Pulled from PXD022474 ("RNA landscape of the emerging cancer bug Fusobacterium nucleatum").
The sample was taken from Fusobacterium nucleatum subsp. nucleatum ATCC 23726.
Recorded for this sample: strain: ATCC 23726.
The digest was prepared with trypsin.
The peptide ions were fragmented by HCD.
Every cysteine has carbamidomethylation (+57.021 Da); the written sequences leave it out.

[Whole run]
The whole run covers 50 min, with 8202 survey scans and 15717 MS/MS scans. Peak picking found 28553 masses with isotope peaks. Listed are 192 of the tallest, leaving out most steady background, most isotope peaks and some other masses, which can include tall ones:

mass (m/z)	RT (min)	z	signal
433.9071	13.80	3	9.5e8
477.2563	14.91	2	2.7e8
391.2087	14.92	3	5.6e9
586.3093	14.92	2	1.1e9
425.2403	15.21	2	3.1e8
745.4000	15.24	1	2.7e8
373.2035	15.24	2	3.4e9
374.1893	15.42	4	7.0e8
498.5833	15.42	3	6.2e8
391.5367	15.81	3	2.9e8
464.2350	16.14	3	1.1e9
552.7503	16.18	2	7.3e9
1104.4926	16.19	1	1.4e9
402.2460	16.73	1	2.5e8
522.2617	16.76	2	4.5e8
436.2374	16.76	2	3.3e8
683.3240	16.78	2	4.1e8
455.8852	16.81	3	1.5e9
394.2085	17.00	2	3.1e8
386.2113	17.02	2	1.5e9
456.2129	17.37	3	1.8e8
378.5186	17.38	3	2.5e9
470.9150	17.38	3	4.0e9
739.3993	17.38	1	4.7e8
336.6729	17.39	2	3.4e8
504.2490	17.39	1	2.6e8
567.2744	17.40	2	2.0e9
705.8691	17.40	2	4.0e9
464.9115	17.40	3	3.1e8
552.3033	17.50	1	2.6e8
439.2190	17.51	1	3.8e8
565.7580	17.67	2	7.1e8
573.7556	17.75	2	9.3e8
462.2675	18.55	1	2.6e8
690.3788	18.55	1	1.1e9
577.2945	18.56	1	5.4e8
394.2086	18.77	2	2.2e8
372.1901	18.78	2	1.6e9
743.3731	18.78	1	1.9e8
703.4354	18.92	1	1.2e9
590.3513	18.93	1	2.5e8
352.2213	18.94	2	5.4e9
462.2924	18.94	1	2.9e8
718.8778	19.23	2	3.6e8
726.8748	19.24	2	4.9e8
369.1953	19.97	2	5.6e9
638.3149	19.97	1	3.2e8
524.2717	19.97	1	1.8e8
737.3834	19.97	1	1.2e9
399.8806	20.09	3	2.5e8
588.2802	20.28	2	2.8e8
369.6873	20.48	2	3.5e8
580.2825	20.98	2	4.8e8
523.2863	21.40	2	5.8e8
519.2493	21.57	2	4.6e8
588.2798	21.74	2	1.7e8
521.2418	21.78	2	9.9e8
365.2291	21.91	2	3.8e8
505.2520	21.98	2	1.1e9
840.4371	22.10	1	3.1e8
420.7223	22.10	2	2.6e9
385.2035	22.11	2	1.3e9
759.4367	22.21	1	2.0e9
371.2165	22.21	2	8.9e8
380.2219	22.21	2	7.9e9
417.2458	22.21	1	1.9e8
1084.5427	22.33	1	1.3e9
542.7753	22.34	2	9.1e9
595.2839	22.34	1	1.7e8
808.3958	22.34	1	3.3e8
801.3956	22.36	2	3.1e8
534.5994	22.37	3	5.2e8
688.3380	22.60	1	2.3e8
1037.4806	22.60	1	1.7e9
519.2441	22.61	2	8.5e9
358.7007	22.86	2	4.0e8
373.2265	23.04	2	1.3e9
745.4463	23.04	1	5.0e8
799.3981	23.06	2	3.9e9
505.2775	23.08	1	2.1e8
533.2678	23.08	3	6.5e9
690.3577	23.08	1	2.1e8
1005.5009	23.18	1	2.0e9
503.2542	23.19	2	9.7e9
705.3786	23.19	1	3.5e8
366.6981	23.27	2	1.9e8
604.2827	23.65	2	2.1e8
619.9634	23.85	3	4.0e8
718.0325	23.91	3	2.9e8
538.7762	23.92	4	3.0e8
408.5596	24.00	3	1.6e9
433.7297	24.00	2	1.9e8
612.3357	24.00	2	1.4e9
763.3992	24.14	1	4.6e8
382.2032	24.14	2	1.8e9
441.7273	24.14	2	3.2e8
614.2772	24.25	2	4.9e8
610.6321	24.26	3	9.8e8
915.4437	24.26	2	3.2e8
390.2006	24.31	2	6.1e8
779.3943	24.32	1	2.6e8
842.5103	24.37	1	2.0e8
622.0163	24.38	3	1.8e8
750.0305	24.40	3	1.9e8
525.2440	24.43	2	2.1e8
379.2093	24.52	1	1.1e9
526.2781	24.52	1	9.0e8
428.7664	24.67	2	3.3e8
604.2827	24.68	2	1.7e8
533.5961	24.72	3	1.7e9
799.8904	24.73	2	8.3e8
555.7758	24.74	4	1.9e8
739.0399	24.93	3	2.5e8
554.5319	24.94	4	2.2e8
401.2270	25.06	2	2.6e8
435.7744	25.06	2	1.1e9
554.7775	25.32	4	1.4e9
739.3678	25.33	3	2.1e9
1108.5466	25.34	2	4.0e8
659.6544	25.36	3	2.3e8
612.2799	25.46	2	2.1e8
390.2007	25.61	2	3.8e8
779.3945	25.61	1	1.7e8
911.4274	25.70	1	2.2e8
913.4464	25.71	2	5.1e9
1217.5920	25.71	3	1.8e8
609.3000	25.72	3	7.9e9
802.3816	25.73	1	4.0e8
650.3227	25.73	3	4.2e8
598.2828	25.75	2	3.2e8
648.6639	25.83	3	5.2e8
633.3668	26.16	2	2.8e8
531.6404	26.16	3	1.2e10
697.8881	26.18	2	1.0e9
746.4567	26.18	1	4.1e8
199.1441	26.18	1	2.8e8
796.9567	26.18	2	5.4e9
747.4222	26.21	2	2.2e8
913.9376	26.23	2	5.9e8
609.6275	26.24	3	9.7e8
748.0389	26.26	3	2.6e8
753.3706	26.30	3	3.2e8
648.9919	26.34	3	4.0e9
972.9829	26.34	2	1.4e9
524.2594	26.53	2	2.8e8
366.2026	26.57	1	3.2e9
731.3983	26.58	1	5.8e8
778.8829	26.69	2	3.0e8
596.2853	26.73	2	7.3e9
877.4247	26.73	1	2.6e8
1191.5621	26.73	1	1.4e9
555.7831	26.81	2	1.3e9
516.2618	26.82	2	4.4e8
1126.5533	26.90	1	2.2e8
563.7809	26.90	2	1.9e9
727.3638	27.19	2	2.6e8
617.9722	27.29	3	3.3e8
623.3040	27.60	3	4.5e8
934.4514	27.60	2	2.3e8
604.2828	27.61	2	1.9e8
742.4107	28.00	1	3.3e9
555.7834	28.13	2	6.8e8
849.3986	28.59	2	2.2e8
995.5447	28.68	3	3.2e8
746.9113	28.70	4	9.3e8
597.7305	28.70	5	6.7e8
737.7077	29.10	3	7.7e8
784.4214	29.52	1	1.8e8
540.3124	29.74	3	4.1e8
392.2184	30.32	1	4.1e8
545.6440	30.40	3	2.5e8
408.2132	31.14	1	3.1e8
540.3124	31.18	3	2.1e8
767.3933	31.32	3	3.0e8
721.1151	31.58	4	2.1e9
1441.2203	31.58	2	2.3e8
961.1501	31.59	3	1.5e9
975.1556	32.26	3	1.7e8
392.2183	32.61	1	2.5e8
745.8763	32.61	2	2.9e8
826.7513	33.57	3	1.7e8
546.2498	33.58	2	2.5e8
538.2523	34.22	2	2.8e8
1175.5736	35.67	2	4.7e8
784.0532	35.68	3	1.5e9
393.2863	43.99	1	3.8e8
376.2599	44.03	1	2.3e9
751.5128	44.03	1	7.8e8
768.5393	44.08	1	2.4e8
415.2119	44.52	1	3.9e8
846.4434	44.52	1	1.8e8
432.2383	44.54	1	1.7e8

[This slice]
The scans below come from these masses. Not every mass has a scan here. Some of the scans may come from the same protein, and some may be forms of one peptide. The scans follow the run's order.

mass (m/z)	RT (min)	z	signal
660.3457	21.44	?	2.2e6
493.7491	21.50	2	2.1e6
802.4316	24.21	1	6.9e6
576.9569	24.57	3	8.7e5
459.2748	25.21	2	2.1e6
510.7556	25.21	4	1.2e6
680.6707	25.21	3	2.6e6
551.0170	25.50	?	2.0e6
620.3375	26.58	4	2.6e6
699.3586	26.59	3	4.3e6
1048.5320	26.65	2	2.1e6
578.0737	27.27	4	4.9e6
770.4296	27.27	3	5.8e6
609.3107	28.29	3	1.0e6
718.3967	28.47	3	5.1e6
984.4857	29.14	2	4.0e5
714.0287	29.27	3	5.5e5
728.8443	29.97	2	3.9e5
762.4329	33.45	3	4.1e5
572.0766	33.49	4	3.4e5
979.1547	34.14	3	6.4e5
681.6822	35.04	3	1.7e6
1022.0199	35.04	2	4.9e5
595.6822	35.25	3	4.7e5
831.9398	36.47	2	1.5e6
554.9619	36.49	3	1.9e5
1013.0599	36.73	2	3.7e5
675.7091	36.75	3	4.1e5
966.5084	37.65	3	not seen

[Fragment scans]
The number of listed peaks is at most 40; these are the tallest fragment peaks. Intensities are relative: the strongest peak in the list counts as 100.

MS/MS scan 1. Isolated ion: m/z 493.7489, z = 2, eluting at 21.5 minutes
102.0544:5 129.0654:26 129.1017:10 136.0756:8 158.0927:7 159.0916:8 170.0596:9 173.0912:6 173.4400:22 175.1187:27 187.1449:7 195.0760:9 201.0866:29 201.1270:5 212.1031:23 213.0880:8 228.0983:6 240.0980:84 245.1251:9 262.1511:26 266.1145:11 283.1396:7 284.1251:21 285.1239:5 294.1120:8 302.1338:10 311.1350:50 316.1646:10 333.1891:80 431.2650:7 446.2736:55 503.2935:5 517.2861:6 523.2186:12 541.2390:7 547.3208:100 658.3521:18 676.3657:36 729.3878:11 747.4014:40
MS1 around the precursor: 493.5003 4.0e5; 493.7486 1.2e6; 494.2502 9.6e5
Best hit: [-17.0265]-QQAETIASR (99%)
What each peak is:
547.3208	y5
240.0980	b2
333.1891	y3
446.2736	y4
311.1350	b3
747.4014	y7
676.3657	y6
201.0866	internal AE
175.1187	y1
262.1511	y2
212.1031	a2
284.1251	internal AET-H2O
658.3521	y6-H2O
523.2186	b5-H2O
729.3878	y7-H2O
302.1338	internal AET
316.1646	y3-NH3
245.1251	y2-NH3
294.1120	b3-NH3
158.0927	y1-NH3
283.1396	a3
173.0912	internal AE-CO
102.0544	imm. E

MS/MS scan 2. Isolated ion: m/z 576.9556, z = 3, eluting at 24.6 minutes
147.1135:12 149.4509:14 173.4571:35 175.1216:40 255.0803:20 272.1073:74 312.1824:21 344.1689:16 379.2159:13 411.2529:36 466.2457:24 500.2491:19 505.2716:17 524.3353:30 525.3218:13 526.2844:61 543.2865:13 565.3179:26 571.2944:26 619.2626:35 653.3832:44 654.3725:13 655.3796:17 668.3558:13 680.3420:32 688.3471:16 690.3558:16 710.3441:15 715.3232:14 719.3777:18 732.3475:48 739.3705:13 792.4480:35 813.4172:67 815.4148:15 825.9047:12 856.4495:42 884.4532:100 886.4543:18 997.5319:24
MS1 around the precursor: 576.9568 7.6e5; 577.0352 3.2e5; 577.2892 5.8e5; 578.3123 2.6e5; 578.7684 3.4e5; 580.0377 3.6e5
Best hit: M[+15.9949]KNDNLLACEIVHR (99%)
What each peak is:
884.4532	y7
813.4172	y6
732.3475	b6
653.3832	y5
175.1216	y1
411.2529	y3
619.2626	b5
524.3353	y4
571.2944	precursor-NH3+++
997.5319	y8
312.1824	y2
715.3232	b6-NH3

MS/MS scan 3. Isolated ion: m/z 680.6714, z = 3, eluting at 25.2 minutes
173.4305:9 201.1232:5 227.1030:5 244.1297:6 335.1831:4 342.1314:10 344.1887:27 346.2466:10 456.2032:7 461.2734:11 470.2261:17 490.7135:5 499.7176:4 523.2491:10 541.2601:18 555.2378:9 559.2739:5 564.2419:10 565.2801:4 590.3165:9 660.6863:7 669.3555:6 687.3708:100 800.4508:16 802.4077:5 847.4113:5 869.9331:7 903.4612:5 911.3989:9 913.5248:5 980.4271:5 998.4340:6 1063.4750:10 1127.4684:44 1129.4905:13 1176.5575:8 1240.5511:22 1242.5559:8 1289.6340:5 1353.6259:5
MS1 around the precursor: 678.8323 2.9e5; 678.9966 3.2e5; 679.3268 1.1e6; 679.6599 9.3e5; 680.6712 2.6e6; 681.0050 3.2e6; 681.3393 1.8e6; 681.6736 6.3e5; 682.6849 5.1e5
Best hit: M[+15.9949]SIDRYESELLPEDKAK (99%)
What each peak is:
687.3708	y6
1127.4684	b9
344.1887	y6++
1240.5511	b10
541.2601	internal PEDKA
470.2261	internal PEDK
800.4508	y7
461.2734	y4
1063.4750	b9-CH4SO
342.1314	internal PED
346.2466	y3
564.2419	b9++
555.2378	b9-H2O++
911.3989	b7
590.3165	y5
1176.5575	b10-CH4SO
456.2032	b7++
998.4340	b8
669.3555	y6-H2O
244.1297	internal DK
903.4612	y15++
1289.6340	b11-CH4SO
980.4271	b8-H2O
201.1232	y2-NH3
1353.6259	b11
913.5248	y8
227.1030	internal PE
490.7135	b8-H2O++
499.7176	b8++
335.1831	y6-H2O++

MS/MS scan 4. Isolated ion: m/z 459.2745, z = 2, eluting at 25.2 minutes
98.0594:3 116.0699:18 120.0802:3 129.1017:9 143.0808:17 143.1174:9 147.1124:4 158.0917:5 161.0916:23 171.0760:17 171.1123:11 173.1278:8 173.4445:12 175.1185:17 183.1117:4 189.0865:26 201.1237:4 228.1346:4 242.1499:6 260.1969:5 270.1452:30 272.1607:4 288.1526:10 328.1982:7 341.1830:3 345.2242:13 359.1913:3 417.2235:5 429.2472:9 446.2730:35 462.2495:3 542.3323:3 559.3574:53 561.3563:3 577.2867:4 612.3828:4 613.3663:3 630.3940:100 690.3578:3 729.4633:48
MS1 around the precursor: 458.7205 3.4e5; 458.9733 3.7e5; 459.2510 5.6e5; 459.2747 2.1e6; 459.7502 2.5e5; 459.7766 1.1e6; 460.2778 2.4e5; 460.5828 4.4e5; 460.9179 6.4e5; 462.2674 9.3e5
Best hit: STVALTGIR (99%)
What each peak is:
630.3940	y6
559.3574	y5
729.4633	y7
446.2730	y4
270.1452	b3-H2O
189.0865	b2
161.0916	a2
171.0760	b2-H2O
175.1185	y1
345.2242	y3
171.1123	internal VA
288.1526	b3
429.2472	y4-NH3
143.1174	internal VA-CO
173.1278	internal TV-CO
328.1982	y3-NH3
158.0917	y1-NH3
612.3828	y6-H2O
272.1607	internal TVA
183.1117	internal TV-H2O
201.1237	internal TV
359.1913	b4
341.1830	b4-H2O
613.3663	y6-NH3
542.3323	y5-NH3

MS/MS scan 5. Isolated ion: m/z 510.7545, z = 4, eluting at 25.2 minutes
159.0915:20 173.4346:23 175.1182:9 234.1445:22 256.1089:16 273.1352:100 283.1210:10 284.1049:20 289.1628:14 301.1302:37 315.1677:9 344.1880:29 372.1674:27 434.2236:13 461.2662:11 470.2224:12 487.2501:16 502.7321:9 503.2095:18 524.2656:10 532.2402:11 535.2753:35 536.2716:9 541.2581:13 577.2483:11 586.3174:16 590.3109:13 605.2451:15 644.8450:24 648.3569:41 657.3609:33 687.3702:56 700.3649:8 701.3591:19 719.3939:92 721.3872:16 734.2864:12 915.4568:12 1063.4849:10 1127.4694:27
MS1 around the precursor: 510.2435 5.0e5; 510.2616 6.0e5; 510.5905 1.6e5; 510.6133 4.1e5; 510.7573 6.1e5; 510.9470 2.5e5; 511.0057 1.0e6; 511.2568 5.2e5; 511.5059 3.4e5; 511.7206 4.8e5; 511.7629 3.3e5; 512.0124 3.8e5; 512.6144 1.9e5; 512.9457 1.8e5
Same neutral mass as scan 3, at another charge and at about the same time. Recurring here: scan 3's b9, y4, y5, y6 and y6++.
Best hit: M[+15.9949]SIDRYESELLPEDKAK (90%)
What each peak is:
687.3702	y6
344.1880	y6++
1127.4694	b9
590.3109	y5
461.2662	y4

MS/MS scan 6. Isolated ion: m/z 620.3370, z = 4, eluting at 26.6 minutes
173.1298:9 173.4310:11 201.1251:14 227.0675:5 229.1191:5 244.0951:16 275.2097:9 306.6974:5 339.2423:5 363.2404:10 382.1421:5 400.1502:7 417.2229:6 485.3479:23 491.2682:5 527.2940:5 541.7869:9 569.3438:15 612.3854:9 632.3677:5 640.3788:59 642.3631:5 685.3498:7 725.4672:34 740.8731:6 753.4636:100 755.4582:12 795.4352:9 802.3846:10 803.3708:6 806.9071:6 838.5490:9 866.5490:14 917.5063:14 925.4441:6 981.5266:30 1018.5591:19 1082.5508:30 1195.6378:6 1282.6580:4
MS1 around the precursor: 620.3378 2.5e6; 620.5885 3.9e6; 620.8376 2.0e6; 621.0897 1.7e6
Best hit: IIRGEALIDQSSITGEYM[+15.9949]PIKK (99%)
What each peak is:
753.4636	b7
640.3788	b6
725.4672	a7
1082.5508	y9
981.5266	y8
485.3479	y4
1018.5591	y9-CH4SO
244.0951	internal DQ
569.3438	b5
917.5063	y8-CH4SO
866.5490	b8
201.1251	internal SI
541.7869	y9++
795.4352	y6
173.1298	internal SI-CO
838.5490	a8
612.3854	a6
275.2097	y2
685.3498	y12++
806.9071	y14++
740.8731	y13-NH3++
1195.6378	y10
229.1191	internal ID
642.3631	b12++
339.2423	internal PIK
632.3677	y5
1282.6580	y11

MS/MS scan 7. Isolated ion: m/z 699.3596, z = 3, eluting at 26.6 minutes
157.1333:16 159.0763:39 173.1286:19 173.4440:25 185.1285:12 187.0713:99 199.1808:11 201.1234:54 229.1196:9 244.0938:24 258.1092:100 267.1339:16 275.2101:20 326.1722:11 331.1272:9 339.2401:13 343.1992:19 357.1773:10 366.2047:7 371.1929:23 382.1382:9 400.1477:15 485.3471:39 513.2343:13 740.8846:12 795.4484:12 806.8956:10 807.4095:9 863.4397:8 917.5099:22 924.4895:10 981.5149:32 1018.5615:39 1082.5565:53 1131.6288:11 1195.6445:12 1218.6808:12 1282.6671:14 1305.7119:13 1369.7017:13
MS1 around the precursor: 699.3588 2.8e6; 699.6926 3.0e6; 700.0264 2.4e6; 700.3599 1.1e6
Relative to scan 6, the neutral mass is about 382.26 Da lighter. The peaks in common include that scan's y2, y4, y6, y8, y9, y10, y11 and y14++. Shifted by that mass: scan 6's b6 to 258.1092 (b3 here), b7 to 371.1929 (b4 here).
Best hit: GEALIDQSSITGEYM[+15.9949]PIKK (99%)
What each peak is:
258.1092	b3
187.0713	b2
201.1234	internal SI
1082.5565	y9
159.0763	a2
485.3471	y4
1018.5615	y9-CH4SO
981.5149	y8
244.0938	internal DQ
371.1929	b4
917.5099	y8-CH4SO
275.2101	y2
173.1286	internal SI-CO
343.1992	a4
157.1333	internal AL-CO
1282.6671	y11
1305.7119	y12-CH4SO
339.2401	internal PIK
1369.7017	y12
1218.6808	y11-CH4SO
740.8846	y13-NH3++
1195.6445	y10
185.1285	internal AL
795.4484	y6
806.8956	y14++
924.4895	y7
357.1773	internal IDQ
331.1272	internal DQS
229.1196	internal ID
863.4397	y15++

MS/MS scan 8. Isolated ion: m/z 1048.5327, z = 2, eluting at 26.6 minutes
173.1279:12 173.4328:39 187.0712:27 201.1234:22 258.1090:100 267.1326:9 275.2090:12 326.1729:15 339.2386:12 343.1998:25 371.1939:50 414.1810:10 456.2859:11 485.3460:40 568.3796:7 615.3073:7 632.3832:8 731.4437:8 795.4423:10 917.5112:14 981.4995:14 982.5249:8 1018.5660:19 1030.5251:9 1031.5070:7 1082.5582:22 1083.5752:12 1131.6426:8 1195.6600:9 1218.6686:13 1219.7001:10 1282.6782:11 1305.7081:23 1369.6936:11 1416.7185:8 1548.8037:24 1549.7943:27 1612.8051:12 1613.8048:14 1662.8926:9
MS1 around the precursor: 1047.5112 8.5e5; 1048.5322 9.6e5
The same neutral mass as scan 7, at another charge and at about the same time. Shared peaks include scan 7's y2, y4, y6, y8, y9, y10, y11 and y12.
Best hit: GEALIDQSSITGEYM[+15.9949]PIKK (99%)
What each peak is:
258.1090	b3
371.1939	b4
485.3460	y4
187.0712	b2
1549.7943	y14-CH4SO 13C
343.1998	a4
1548.8037	y14-CH4SO
1305.7081	y12-CH4SO
1082.5582	y9
201.1234	internal SI
1018.5660	y9-CH4SO
917.5112	y8-CH4SO
981.4995	y8
1613.8048	y14 13C
1218.6686	y11-CH4SO
173.1279	internal SI-CO
339.2386	internal PIK
275.2090	y2
1612.8051	y14
1282.6782	y11
1369.6936	y12
795.4423	y6
1195.6600	y10
731.4437	y6-CH4SO
1131.6426	y10-CH4SO
632.3832	y5
568.3796	y5-CH4SO

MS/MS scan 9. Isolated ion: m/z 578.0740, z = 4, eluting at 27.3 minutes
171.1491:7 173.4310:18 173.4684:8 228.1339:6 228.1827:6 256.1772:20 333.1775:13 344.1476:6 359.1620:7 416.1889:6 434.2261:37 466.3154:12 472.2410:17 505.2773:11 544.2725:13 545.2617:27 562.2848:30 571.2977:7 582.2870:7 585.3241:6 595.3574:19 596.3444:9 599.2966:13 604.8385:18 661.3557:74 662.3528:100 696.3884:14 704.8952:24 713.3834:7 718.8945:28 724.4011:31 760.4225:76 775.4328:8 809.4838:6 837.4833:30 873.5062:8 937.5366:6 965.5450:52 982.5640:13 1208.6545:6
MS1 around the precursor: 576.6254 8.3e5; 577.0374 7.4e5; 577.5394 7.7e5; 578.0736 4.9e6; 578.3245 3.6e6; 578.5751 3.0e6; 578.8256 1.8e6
Best hit: RVPIEEIQKDDIIVVQTGEK (99%)
What each peak is:
662.3528	b11++
760.4225	y7
661.3557	y6
965.5450	b8
434.2261	y4
724.4011	b6
562.2848	y5
837.4833	b7
718.8945	b12++
545.2617	y5-NH3
256.1772	b2
595.3574	b5
604.8385	b10++
472.2410	internal KDDI
333.1775	y3
544.2725	y5-H2O
466.3154	b4
873.5062	y8
775.4328	b13++
228.1827	a2
228.1339	internal VQ
344.1476	internal DDI

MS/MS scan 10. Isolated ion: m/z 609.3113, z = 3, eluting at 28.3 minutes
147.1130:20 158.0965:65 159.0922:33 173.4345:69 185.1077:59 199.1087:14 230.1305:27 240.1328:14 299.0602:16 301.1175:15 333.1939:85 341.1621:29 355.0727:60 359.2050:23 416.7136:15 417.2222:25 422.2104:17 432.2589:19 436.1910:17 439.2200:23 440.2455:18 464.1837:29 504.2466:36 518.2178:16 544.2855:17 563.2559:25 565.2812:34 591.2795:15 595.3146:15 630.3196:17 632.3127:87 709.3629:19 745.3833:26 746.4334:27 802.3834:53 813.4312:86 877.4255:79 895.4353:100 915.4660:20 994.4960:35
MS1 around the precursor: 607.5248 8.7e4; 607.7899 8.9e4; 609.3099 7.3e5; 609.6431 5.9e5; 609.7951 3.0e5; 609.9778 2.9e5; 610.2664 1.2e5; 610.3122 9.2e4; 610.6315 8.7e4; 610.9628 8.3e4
Best hit: GAIKDM[+15.9949]LSVGENYVWK (99%)
What each peak is:
895.4353	y7
632.3127	b6
333.1939	y2
877.4255	y7-H2O
504.2466	internal IKDM[+15.9949]
994.4960	y8
159.0922	imm. W
745.3833	b7
563.2559	internal NYVW
439.2200	y7-H2O++
147.1130	y1
709.3629	y5
432.2589	y3
416.7136	b8++
595.3146	y4

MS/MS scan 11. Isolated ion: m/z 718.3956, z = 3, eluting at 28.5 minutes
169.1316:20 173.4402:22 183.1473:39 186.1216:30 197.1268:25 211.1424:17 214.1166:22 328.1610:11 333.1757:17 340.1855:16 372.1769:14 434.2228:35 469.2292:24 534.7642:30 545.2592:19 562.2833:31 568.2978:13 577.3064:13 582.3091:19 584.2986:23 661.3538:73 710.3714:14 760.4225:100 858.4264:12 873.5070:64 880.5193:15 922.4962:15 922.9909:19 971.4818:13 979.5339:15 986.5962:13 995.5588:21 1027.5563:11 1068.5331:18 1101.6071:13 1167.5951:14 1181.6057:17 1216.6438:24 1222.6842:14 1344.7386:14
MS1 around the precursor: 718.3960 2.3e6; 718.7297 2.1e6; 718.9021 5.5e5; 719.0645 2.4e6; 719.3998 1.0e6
Against scan 9, this peptide measures about 156.10 Da lighter. Recurring here: that scan's y3, y4, y5, y6, y7 and y8. Shifted by that mass, divided by the ion's charge: scan 9's b6 to 568.2978 (b5 here), b11++ to 584.2986 (b10++ here).
Best hit: VPIEEIQKDDIIVVQTGEK (99%)
What each peak is:
760.4225	y7
661.3538	y6
873.5070	y8
434.2228	y4
562.2833	y5
197.1268	b2
469.2292	internal PIEE
1216.6438	y11
584.2986	b10++
169.1316	a2
545.2592	y5-NH3
922.9909	y16++ 13C
211.1424	internal PI
333.1757	y3
340.1855	internal PIE
922.4962	y16++
1344.7386	y12
710.3714	internal PIEEIQ
372.1769	internal IEE
1167.5951	b10
568.2978	b5
986.5962	y9
1101.6071	y10
1027.5563	y18++

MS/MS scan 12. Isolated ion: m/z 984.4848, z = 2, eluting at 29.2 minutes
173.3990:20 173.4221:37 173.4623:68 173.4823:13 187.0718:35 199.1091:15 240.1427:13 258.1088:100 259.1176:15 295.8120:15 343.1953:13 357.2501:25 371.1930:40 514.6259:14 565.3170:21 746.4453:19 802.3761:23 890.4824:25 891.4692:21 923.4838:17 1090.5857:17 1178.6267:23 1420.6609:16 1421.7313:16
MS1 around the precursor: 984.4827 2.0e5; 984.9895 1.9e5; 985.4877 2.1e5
Relative to scan 8, this peptide measures about 128.10 Da lighter. Recurring here: scan 8's b2, b3 and b4. Shifted by that mass: that scan's y4 to 357.2501 (y3 here).
Best hit: GEALIDQSSITGEYM[+15.9949]PIK (60%)
What each peak is:
258.1088	b3
371.1930	b4
187.0718	b2
357.2501	y3
1090.5857	y10-CH4SO
343.1953	a4

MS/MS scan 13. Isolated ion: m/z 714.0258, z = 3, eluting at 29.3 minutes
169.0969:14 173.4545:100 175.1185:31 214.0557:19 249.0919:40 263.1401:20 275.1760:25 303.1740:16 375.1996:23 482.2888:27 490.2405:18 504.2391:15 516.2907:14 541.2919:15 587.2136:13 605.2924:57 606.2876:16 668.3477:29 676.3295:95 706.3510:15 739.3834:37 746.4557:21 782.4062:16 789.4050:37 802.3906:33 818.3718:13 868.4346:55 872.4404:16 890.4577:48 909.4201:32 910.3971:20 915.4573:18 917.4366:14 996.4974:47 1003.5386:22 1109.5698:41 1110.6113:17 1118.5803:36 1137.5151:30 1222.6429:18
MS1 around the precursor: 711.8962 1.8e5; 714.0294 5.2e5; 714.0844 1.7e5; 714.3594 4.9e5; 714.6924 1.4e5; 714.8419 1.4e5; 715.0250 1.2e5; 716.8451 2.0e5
Best hit: KYM[+15.9949]LENNIDLTLATEAER (99%)
What each peak is:
676.3295	y6
605.2924	y5
890.4577	y8
789.4050	y7
1118.5803	y10
909.4201	b7
175.1185	y1
1137.5151	b9
375.1996	y3
1003.5386	y9
872.4404	y8-H2O
504.2391	y4

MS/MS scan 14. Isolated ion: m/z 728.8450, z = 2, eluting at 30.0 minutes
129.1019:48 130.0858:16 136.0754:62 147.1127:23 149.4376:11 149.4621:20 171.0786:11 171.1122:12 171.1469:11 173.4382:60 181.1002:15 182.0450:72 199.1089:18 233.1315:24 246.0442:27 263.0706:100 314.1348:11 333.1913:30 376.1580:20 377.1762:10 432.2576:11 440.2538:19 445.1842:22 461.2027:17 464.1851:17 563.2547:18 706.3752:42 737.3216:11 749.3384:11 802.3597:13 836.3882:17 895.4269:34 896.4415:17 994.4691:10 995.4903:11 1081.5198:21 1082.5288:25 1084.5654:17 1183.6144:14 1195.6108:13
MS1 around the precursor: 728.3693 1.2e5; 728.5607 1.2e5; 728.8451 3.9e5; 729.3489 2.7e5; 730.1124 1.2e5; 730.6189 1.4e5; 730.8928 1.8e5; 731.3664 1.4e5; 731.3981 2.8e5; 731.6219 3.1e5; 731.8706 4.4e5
Compared with scan 10, the neutral mass is about 369.24 Da lighter. Recurring here: that scan's y1, y2, y3 and y7. Shifted by that mass: scan 10's b6 to 263.0706 (b2 here).
Best hit: DM[+15.9949]LSVGENYVWK (99%)
What each peak is:
263.0706	b2
136.0754	imm. Y
129.1019	y1-H2O
895.4269	y7
333.1913	y2
1082.5288	y9 13C
147.1127	y1
1081.5198	y9
376.1580	b3
130.0858	y1-NH3
432.2576	y3

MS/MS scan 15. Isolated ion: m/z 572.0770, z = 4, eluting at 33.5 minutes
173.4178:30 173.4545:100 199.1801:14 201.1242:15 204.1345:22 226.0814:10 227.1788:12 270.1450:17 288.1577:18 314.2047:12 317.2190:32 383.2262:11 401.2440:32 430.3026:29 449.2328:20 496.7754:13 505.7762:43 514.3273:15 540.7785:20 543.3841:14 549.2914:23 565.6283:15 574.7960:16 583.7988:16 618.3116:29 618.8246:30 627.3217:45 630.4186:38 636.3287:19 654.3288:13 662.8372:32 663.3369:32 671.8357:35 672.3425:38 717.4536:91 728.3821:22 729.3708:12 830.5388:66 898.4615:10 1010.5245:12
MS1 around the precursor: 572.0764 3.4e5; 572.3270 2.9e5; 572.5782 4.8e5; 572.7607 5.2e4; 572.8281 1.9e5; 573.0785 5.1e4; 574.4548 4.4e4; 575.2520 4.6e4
Best hit: NKRPNADTLSSSAIISSILLGK (99%)
What each peak is:
717.4536	y7
830.5388	y8
627.3217	b12-H2O++
505.7762	b9++
672.3425	b13++ 13C
630.4186	y6
671.8357	b13++
663.3369	b13-NH3++
317.2190	y3
662.8372	b13-H2O++
430.3026	y4
549.2914	b10++
204.1345	y2
728.3821	b14++
449.2328	b8++
540.7785	b10-NH3++
636.3287	b12++
288.1577	internal LSS
270.1450	internal LSS-H2O
583.7988	b11-H2O++
201.1242	internal LS
543.3841	y5
496.7754	b9-H2O++
1010.5245	b9

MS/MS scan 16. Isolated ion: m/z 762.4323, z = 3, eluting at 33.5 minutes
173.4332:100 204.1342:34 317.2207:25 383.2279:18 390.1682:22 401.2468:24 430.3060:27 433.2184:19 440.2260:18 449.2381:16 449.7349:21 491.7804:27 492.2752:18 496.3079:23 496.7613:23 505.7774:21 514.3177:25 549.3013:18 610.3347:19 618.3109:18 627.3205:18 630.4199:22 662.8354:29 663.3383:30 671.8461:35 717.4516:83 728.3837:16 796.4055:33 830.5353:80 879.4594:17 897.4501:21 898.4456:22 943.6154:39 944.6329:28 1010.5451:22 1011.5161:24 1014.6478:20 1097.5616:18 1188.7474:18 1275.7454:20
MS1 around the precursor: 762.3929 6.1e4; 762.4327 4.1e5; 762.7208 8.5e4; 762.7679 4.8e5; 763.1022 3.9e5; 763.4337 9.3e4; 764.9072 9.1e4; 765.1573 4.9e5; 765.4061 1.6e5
Same neutral mass as scan 15, at another charge and at about the same time. Shared peaks include scan 15's b13++, b14++, y2, y3, y4, y6, y7 and y8.
Best hit: NKRPNADTLSSSAIISSILLGK (99%)
What each peak is:
717.4516	y7
830.5353	y8
943.6154	y9
671.8461	b13++
204.1342	y2
796.4055	b7
663.3383	b13-NH3++
662.8354	b13-H2O++
430.3060	y4
317.2207	y3
496.7613	b9-H2O++
496.3079	b4
898.4456	b8 13C
1010.5451	b9
630.4199	y6
505.7774	b9++
897.4501	b8
1275.7454	y13
1014.6478	y10
610.3347	b5
440.2260	b8-H2O++
627.3205	b12-H2O++
1097.5616	b10
879.4594	b8-H2O
449.2381	b8++
728.3837	b14++

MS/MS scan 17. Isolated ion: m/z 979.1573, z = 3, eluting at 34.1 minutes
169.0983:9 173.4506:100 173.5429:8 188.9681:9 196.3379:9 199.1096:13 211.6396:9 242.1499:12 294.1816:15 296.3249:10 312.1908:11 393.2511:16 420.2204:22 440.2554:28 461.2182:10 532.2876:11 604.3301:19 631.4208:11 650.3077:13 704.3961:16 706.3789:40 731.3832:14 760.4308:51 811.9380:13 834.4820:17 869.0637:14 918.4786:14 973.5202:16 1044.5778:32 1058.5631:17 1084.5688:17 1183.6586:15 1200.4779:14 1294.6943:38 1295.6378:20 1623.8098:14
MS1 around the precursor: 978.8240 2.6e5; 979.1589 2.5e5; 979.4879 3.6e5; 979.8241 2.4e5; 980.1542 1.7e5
Best hit: GSNVIM[+15.9949]IGDGVN[+0.9840]DAPALSYANVGVALGSTR (30%); GSNVIM[+15.9949]IGDGVNDAPALSYANVGVALGSTR as its M+1 isotope (20%); GSN[+0.9840]VIM[+15.9949]IGDGVNDAPALSYANVGVALGSTR (10%)
What each peak is (best match):
760.4308	y8
1294.6943	y13
1044.5778	y11
420.2204	y4
604.3301	y6
704.3961	y14++
731.3832	b7
242.1499	internal ALG

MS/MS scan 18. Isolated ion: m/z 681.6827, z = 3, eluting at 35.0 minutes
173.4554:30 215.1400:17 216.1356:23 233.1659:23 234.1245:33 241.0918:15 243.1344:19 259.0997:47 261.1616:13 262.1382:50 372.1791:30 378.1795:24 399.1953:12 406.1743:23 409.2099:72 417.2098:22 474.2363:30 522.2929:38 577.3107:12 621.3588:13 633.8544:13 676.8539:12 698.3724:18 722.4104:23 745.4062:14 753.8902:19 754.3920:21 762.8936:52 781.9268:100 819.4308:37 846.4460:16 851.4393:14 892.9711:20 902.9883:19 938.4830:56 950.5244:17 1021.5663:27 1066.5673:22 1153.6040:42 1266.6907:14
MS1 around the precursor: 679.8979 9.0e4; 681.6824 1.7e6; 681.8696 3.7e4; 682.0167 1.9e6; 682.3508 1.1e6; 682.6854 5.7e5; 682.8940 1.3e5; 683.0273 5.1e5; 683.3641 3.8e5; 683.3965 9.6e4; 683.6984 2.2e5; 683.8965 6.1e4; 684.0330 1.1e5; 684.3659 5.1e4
Best hit: GSNFIEELSKSETVIFDK (99%)
What each peak is:
409.2099	y3
938.4830	y8
762.8936	y13++
262.1382	y2
259.0997	b3
1153.6040	y10
522.2929	y4
819.4308	y14++
372.1791	internal IEE
378.1795	a4
233.1659	internal FI-CO
722.4104	y6
406.1743	b4
216.1356	internal SK
1066.5673	y9
754.3920	y13-NH3++
892.9711	y15++
753.8902	y13-H2O++
243.1344	internal IE
698.3724	y12++
215.1400	internal IE-CO
241.0918	b3-H2O
1266.6907	y11
851.4393	y7
633.8544	y11++
261.1616	internal FI
621.3588	y5
577.3107	y10++

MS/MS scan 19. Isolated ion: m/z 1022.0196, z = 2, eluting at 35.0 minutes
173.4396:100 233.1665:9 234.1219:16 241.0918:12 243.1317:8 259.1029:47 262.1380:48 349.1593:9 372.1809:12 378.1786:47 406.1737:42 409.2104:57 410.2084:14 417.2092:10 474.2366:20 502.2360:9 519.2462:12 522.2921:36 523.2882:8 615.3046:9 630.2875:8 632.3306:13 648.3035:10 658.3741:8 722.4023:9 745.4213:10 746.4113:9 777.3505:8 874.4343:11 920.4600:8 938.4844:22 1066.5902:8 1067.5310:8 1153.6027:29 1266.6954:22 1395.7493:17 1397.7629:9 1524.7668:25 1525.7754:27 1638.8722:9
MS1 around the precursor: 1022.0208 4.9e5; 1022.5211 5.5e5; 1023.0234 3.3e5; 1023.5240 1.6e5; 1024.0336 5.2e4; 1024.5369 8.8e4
Same neutral mass as scan 18, in a different charge state and at about the same time. Recurring here: scan 18's y2, y3, y4, y6, y8, y9, y10 and y11.
Best hit: GSNFIEELSKSETVIFDK (99%)
What each peak is:
409.2104	y3
262.1380	y2
259.1029	b3
378.1786	a4
406.1737	b4
522.2921	y4
1153.6027	y10
1525.7754	y13 13C
1524.7668	y13
938.4844	y8
1266.6954	y11
1395.7493	y12
519.2462	b5
241.0918	b3-H2O
648.3035	b6
722.4023	y6
502.2360	b5-NH3
777.3505	b7
920.4600	y8-H2O
1066.5902	y9
630.2875	b6-H2O

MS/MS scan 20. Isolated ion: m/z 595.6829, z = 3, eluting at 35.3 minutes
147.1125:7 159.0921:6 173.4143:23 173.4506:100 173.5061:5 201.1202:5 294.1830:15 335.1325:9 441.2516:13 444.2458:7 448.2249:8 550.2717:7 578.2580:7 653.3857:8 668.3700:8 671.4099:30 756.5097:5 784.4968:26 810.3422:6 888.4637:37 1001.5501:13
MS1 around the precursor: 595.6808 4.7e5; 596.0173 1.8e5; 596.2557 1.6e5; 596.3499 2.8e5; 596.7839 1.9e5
Best hit: KIVTTAGLLGYNLFFK (90%)
What each peak is:
888.4637	y7
671.4099	b7
784.4968	b8
294.1830	y2
441.2516	y3
1001.5501	y8
147.1125	y1

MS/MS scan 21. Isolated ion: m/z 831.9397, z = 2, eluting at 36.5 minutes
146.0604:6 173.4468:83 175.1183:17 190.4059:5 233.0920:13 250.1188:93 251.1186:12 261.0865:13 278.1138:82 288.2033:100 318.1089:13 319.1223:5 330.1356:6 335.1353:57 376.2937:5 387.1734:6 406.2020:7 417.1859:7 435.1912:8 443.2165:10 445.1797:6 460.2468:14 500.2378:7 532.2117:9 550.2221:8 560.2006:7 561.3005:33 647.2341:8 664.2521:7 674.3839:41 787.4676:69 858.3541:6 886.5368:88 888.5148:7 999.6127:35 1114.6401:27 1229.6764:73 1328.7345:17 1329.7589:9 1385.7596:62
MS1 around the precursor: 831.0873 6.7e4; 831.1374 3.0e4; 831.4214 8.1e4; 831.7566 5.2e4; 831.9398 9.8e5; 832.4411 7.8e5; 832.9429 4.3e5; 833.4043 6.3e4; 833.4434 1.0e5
Best hit: NYGVDDIVLLTGDLR (99%)
What each peak is:
288.2033	y2
250.1188	a2
886.5368	y8
278.1138	b2
1229.6764	y11
787.4676	y7
1385.7596	y13
335.1353	b3
674.3839	y6
999.6127	y9
561.3005	y5
1114.6401	y10
1328.7345	y12
175.1183	y1
460.2468	y4
261.0865	b2-NH3
318.1089	b3-NH3
443.2165	internal VDDI
532.2117	b5-NH3
435.1912	internal YGVD
647.2341	b6-NH3
664.2521	b6

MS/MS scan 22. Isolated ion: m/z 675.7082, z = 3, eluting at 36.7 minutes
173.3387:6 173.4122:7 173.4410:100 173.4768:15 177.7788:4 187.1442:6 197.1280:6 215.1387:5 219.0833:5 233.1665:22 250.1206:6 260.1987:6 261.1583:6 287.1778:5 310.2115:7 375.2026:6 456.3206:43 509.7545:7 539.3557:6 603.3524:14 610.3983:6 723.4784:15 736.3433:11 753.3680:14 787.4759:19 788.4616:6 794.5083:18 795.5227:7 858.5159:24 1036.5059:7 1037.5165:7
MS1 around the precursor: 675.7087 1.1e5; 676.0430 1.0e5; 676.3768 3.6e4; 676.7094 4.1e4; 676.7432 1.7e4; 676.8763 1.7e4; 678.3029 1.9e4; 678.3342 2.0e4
Best hit: FLNYNTLSTLALAM[+15.9949]PVLK (90%)
What each peak is:
456.3206	y4
858.5159	y8
233.1665	a2
787.4759	y7
723.4784	y7-CH4SO
753.3680	b6
603.3524	y5
736.3433	b6-NH3
310.2115	internal PVL
1037.5165	b9-H2O 13C
1036.5059	b9-H2O
375.2026	b3
261.1583	b2
260.1987	y2
197.1280	internal PV
187.1442	internal TL-CO
610.3983	y6-CH4SO
539.3557	y5-CH4SO
215.1387	internal TL

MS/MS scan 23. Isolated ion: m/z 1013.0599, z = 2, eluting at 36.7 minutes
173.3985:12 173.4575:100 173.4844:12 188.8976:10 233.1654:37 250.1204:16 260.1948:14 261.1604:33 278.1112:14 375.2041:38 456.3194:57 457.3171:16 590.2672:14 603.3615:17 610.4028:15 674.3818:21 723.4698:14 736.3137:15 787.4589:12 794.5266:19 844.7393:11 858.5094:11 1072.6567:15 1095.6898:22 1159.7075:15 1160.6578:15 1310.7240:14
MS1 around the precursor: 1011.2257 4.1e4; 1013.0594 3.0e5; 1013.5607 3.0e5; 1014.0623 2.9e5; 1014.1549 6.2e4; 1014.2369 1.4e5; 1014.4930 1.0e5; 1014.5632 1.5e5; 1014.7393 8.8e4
The same neutral mass as scan 22, in a different charge state and at about the same time. Shared peaks include scan 22's b2, b3, y2, y4, y5, y7 and y8.
Best hit: FLNYNTLSTLALAM[+15.9949]PVLK (99%)
What each peak is:
456.3194	y4
375.2041	b3
233.1654	a2
261.1604	b2
674.3818	y6
603.3615	y5
1072.6567	y10
260.1948	y2
787.4589	y7
858.5094	y8

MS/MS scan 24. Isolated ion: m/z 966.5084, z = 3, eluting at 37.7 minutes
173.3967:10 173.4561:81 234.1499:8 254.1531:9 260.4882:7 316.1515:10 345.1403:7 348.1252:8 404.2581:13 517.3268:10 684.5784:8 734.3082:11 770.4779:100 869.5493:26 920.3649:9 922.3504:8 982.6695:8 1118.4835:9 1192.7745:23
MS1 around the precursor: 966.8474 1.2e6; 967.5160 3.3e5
Best hit: TDVAM[+15.9949]EAADITITQDNPLLVPGVIGLSK (90%)
What each peak is:
770.4779	y8
869.5493	y9
1192.7745	y12
404.2581	y4
734.3082	b7
517.3268	y5
316.1515	b3
254.1531	internal VPG
920.3649	b9
348.1252	internal AM[+15.9949]E
345.1403	internal TQD

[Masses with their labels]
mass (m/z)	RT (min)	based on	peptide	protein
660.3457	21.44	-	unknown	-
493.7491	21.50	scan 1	[-17.0265]-QQAETIASR	Heavy metal translocating P-type ATPase (D5RD38)
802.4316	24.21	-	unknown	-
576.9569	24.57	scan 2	M[+15.9949]KNDNLLACEIVHR	Heavy metal translocating P-type ATPase (D5RD38)
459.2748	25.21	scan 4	STVALTGIR	Heavy metal translocating P-type ATPase (D5RD38)
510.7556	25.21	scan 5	M[+15.9949]SIDRYESELLPEDKAK	Heavy metal translocating P-type ATPase (D5RD38)
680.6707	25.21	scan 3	M[+15.9949]SIDRYESELLPEDKAK	Heavy metal translocating P-type ATPase (D5RD38)
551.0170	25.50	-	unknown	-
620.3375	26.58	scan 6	IIRGEALIDQSSITGEYM[+15.9949]PIKK	Heavy metal translocating P-type ATPase (D5RD38)
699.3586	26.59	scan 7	GEALIDQSSITGEYM[+15.9949]PIKK	Heavy metal translocating P-type ATPase (D5RD38)
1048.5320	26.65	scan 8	GEALIDQSSITGEYM[+15.9949]PIKK	Heavy metal translocating P-type ATPase (D5RD38)
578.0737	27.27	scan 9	RVPIEEIQKDDIIVVQTGEK	Heavy metal translocating P-type ATPase (D5RD38)
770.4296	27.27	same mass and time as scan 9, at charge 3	RVPIEEIQKDDIIVVQTGEK	Heavy metal translocating P-type ATPase (D5RD38)
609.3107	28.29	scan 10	GAIKDM[+15.9949]LSVGENYVWK	Heavy metal translocating P-type ATPase (D5RD38)
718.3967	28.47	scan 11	VPIEEIQKDDIIVVQTGEK	Heavy metal translocating P-type ATPase (D5RD38)
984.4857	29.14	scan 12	GEALIDQSSITGEYM[+15.9949]PIK (uncertain)	Heavy metal translocating P-type ATPase (D5RD38), if the peptide is right
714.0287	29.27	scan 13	KYM[+15.9949]LENNIDLTLATEAER	Heavy metal translocating P-type ATPase (D5RD38)
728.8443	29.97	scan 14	DM[+15.9949]LSVGENYVWK	Heavy metal translocating P-type ATPase (D5RD38)
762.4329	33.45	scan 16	NKRPNADTLSSSAIISSILLGK	Heavy metal translocating P-type ATPase (D5RD38)
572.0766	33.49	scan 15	NKRPNADTLSSSAIISSILLGK	Heavy metal translocating P-type ATPase (D5RD38)
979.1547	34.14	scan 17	GSNVIM[+15.9949]IGDGVN[+0.9840]DAPALSYANVGVALGSTR (only a guess)	Heavy metal translocating P-type ATPase (D5RD38), if the peptide is right
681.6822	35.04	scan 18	GSNFIEELSKSETVIFDK	Heavy metal translocating P-type ATPase (D5RD38)
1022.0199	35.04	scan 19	GSNFIEELSKSETVIFDK	Heavy metal translocating P-type ATPase (D5RD38)
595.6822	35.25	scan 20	KIVTTAGLLGYNLFFK	Heavy metal translocating P-type ATPase (D5RD38)
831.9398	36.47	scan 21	NYGVDDIVLLTGDLR	Heavy metal translocating P-type ATPase (D5RD38)
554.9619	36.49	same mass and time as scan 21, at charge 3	NYGVDDIVLLTGDLR	Heavy metal translocating P-type ATPase (D5RD38)
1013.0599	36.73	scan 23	FLNYNTLSTLALAM[+15.9949]PVLK	Heavy metal translocating P-type ATPase (D5RD38)
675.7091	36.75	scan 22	FLNYNTLSTLALAM[+15.9949]PVLK	Heavy metal translocating P-type ATPase (D5RD38)
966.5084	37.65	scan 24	TDVAM[+15.9949]EAADITITQDNPLLVPGVIGLSK	Heavy metal translocating P-type ATPase (D5RD38)

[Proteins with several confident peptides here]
- Scans 1, 2, 3, 4, 5, 6, 7, 8, 9, 10, 11, 13, 14, 15, 16, 18, 19, 20, 21, 22, 23 and 24: 17 peptides of Heavy metal translocating P-type ATPase (HMPREF0397_1123, D5RD38). These scans cover residues 1-14, 117-132, 135-143, 145-162, 171-192, 219-234, 243-262, 269-290, 405-422, 511-528, 569-609 and 648-675 of its 735 residues. Scans 12 and 17 may belong here too.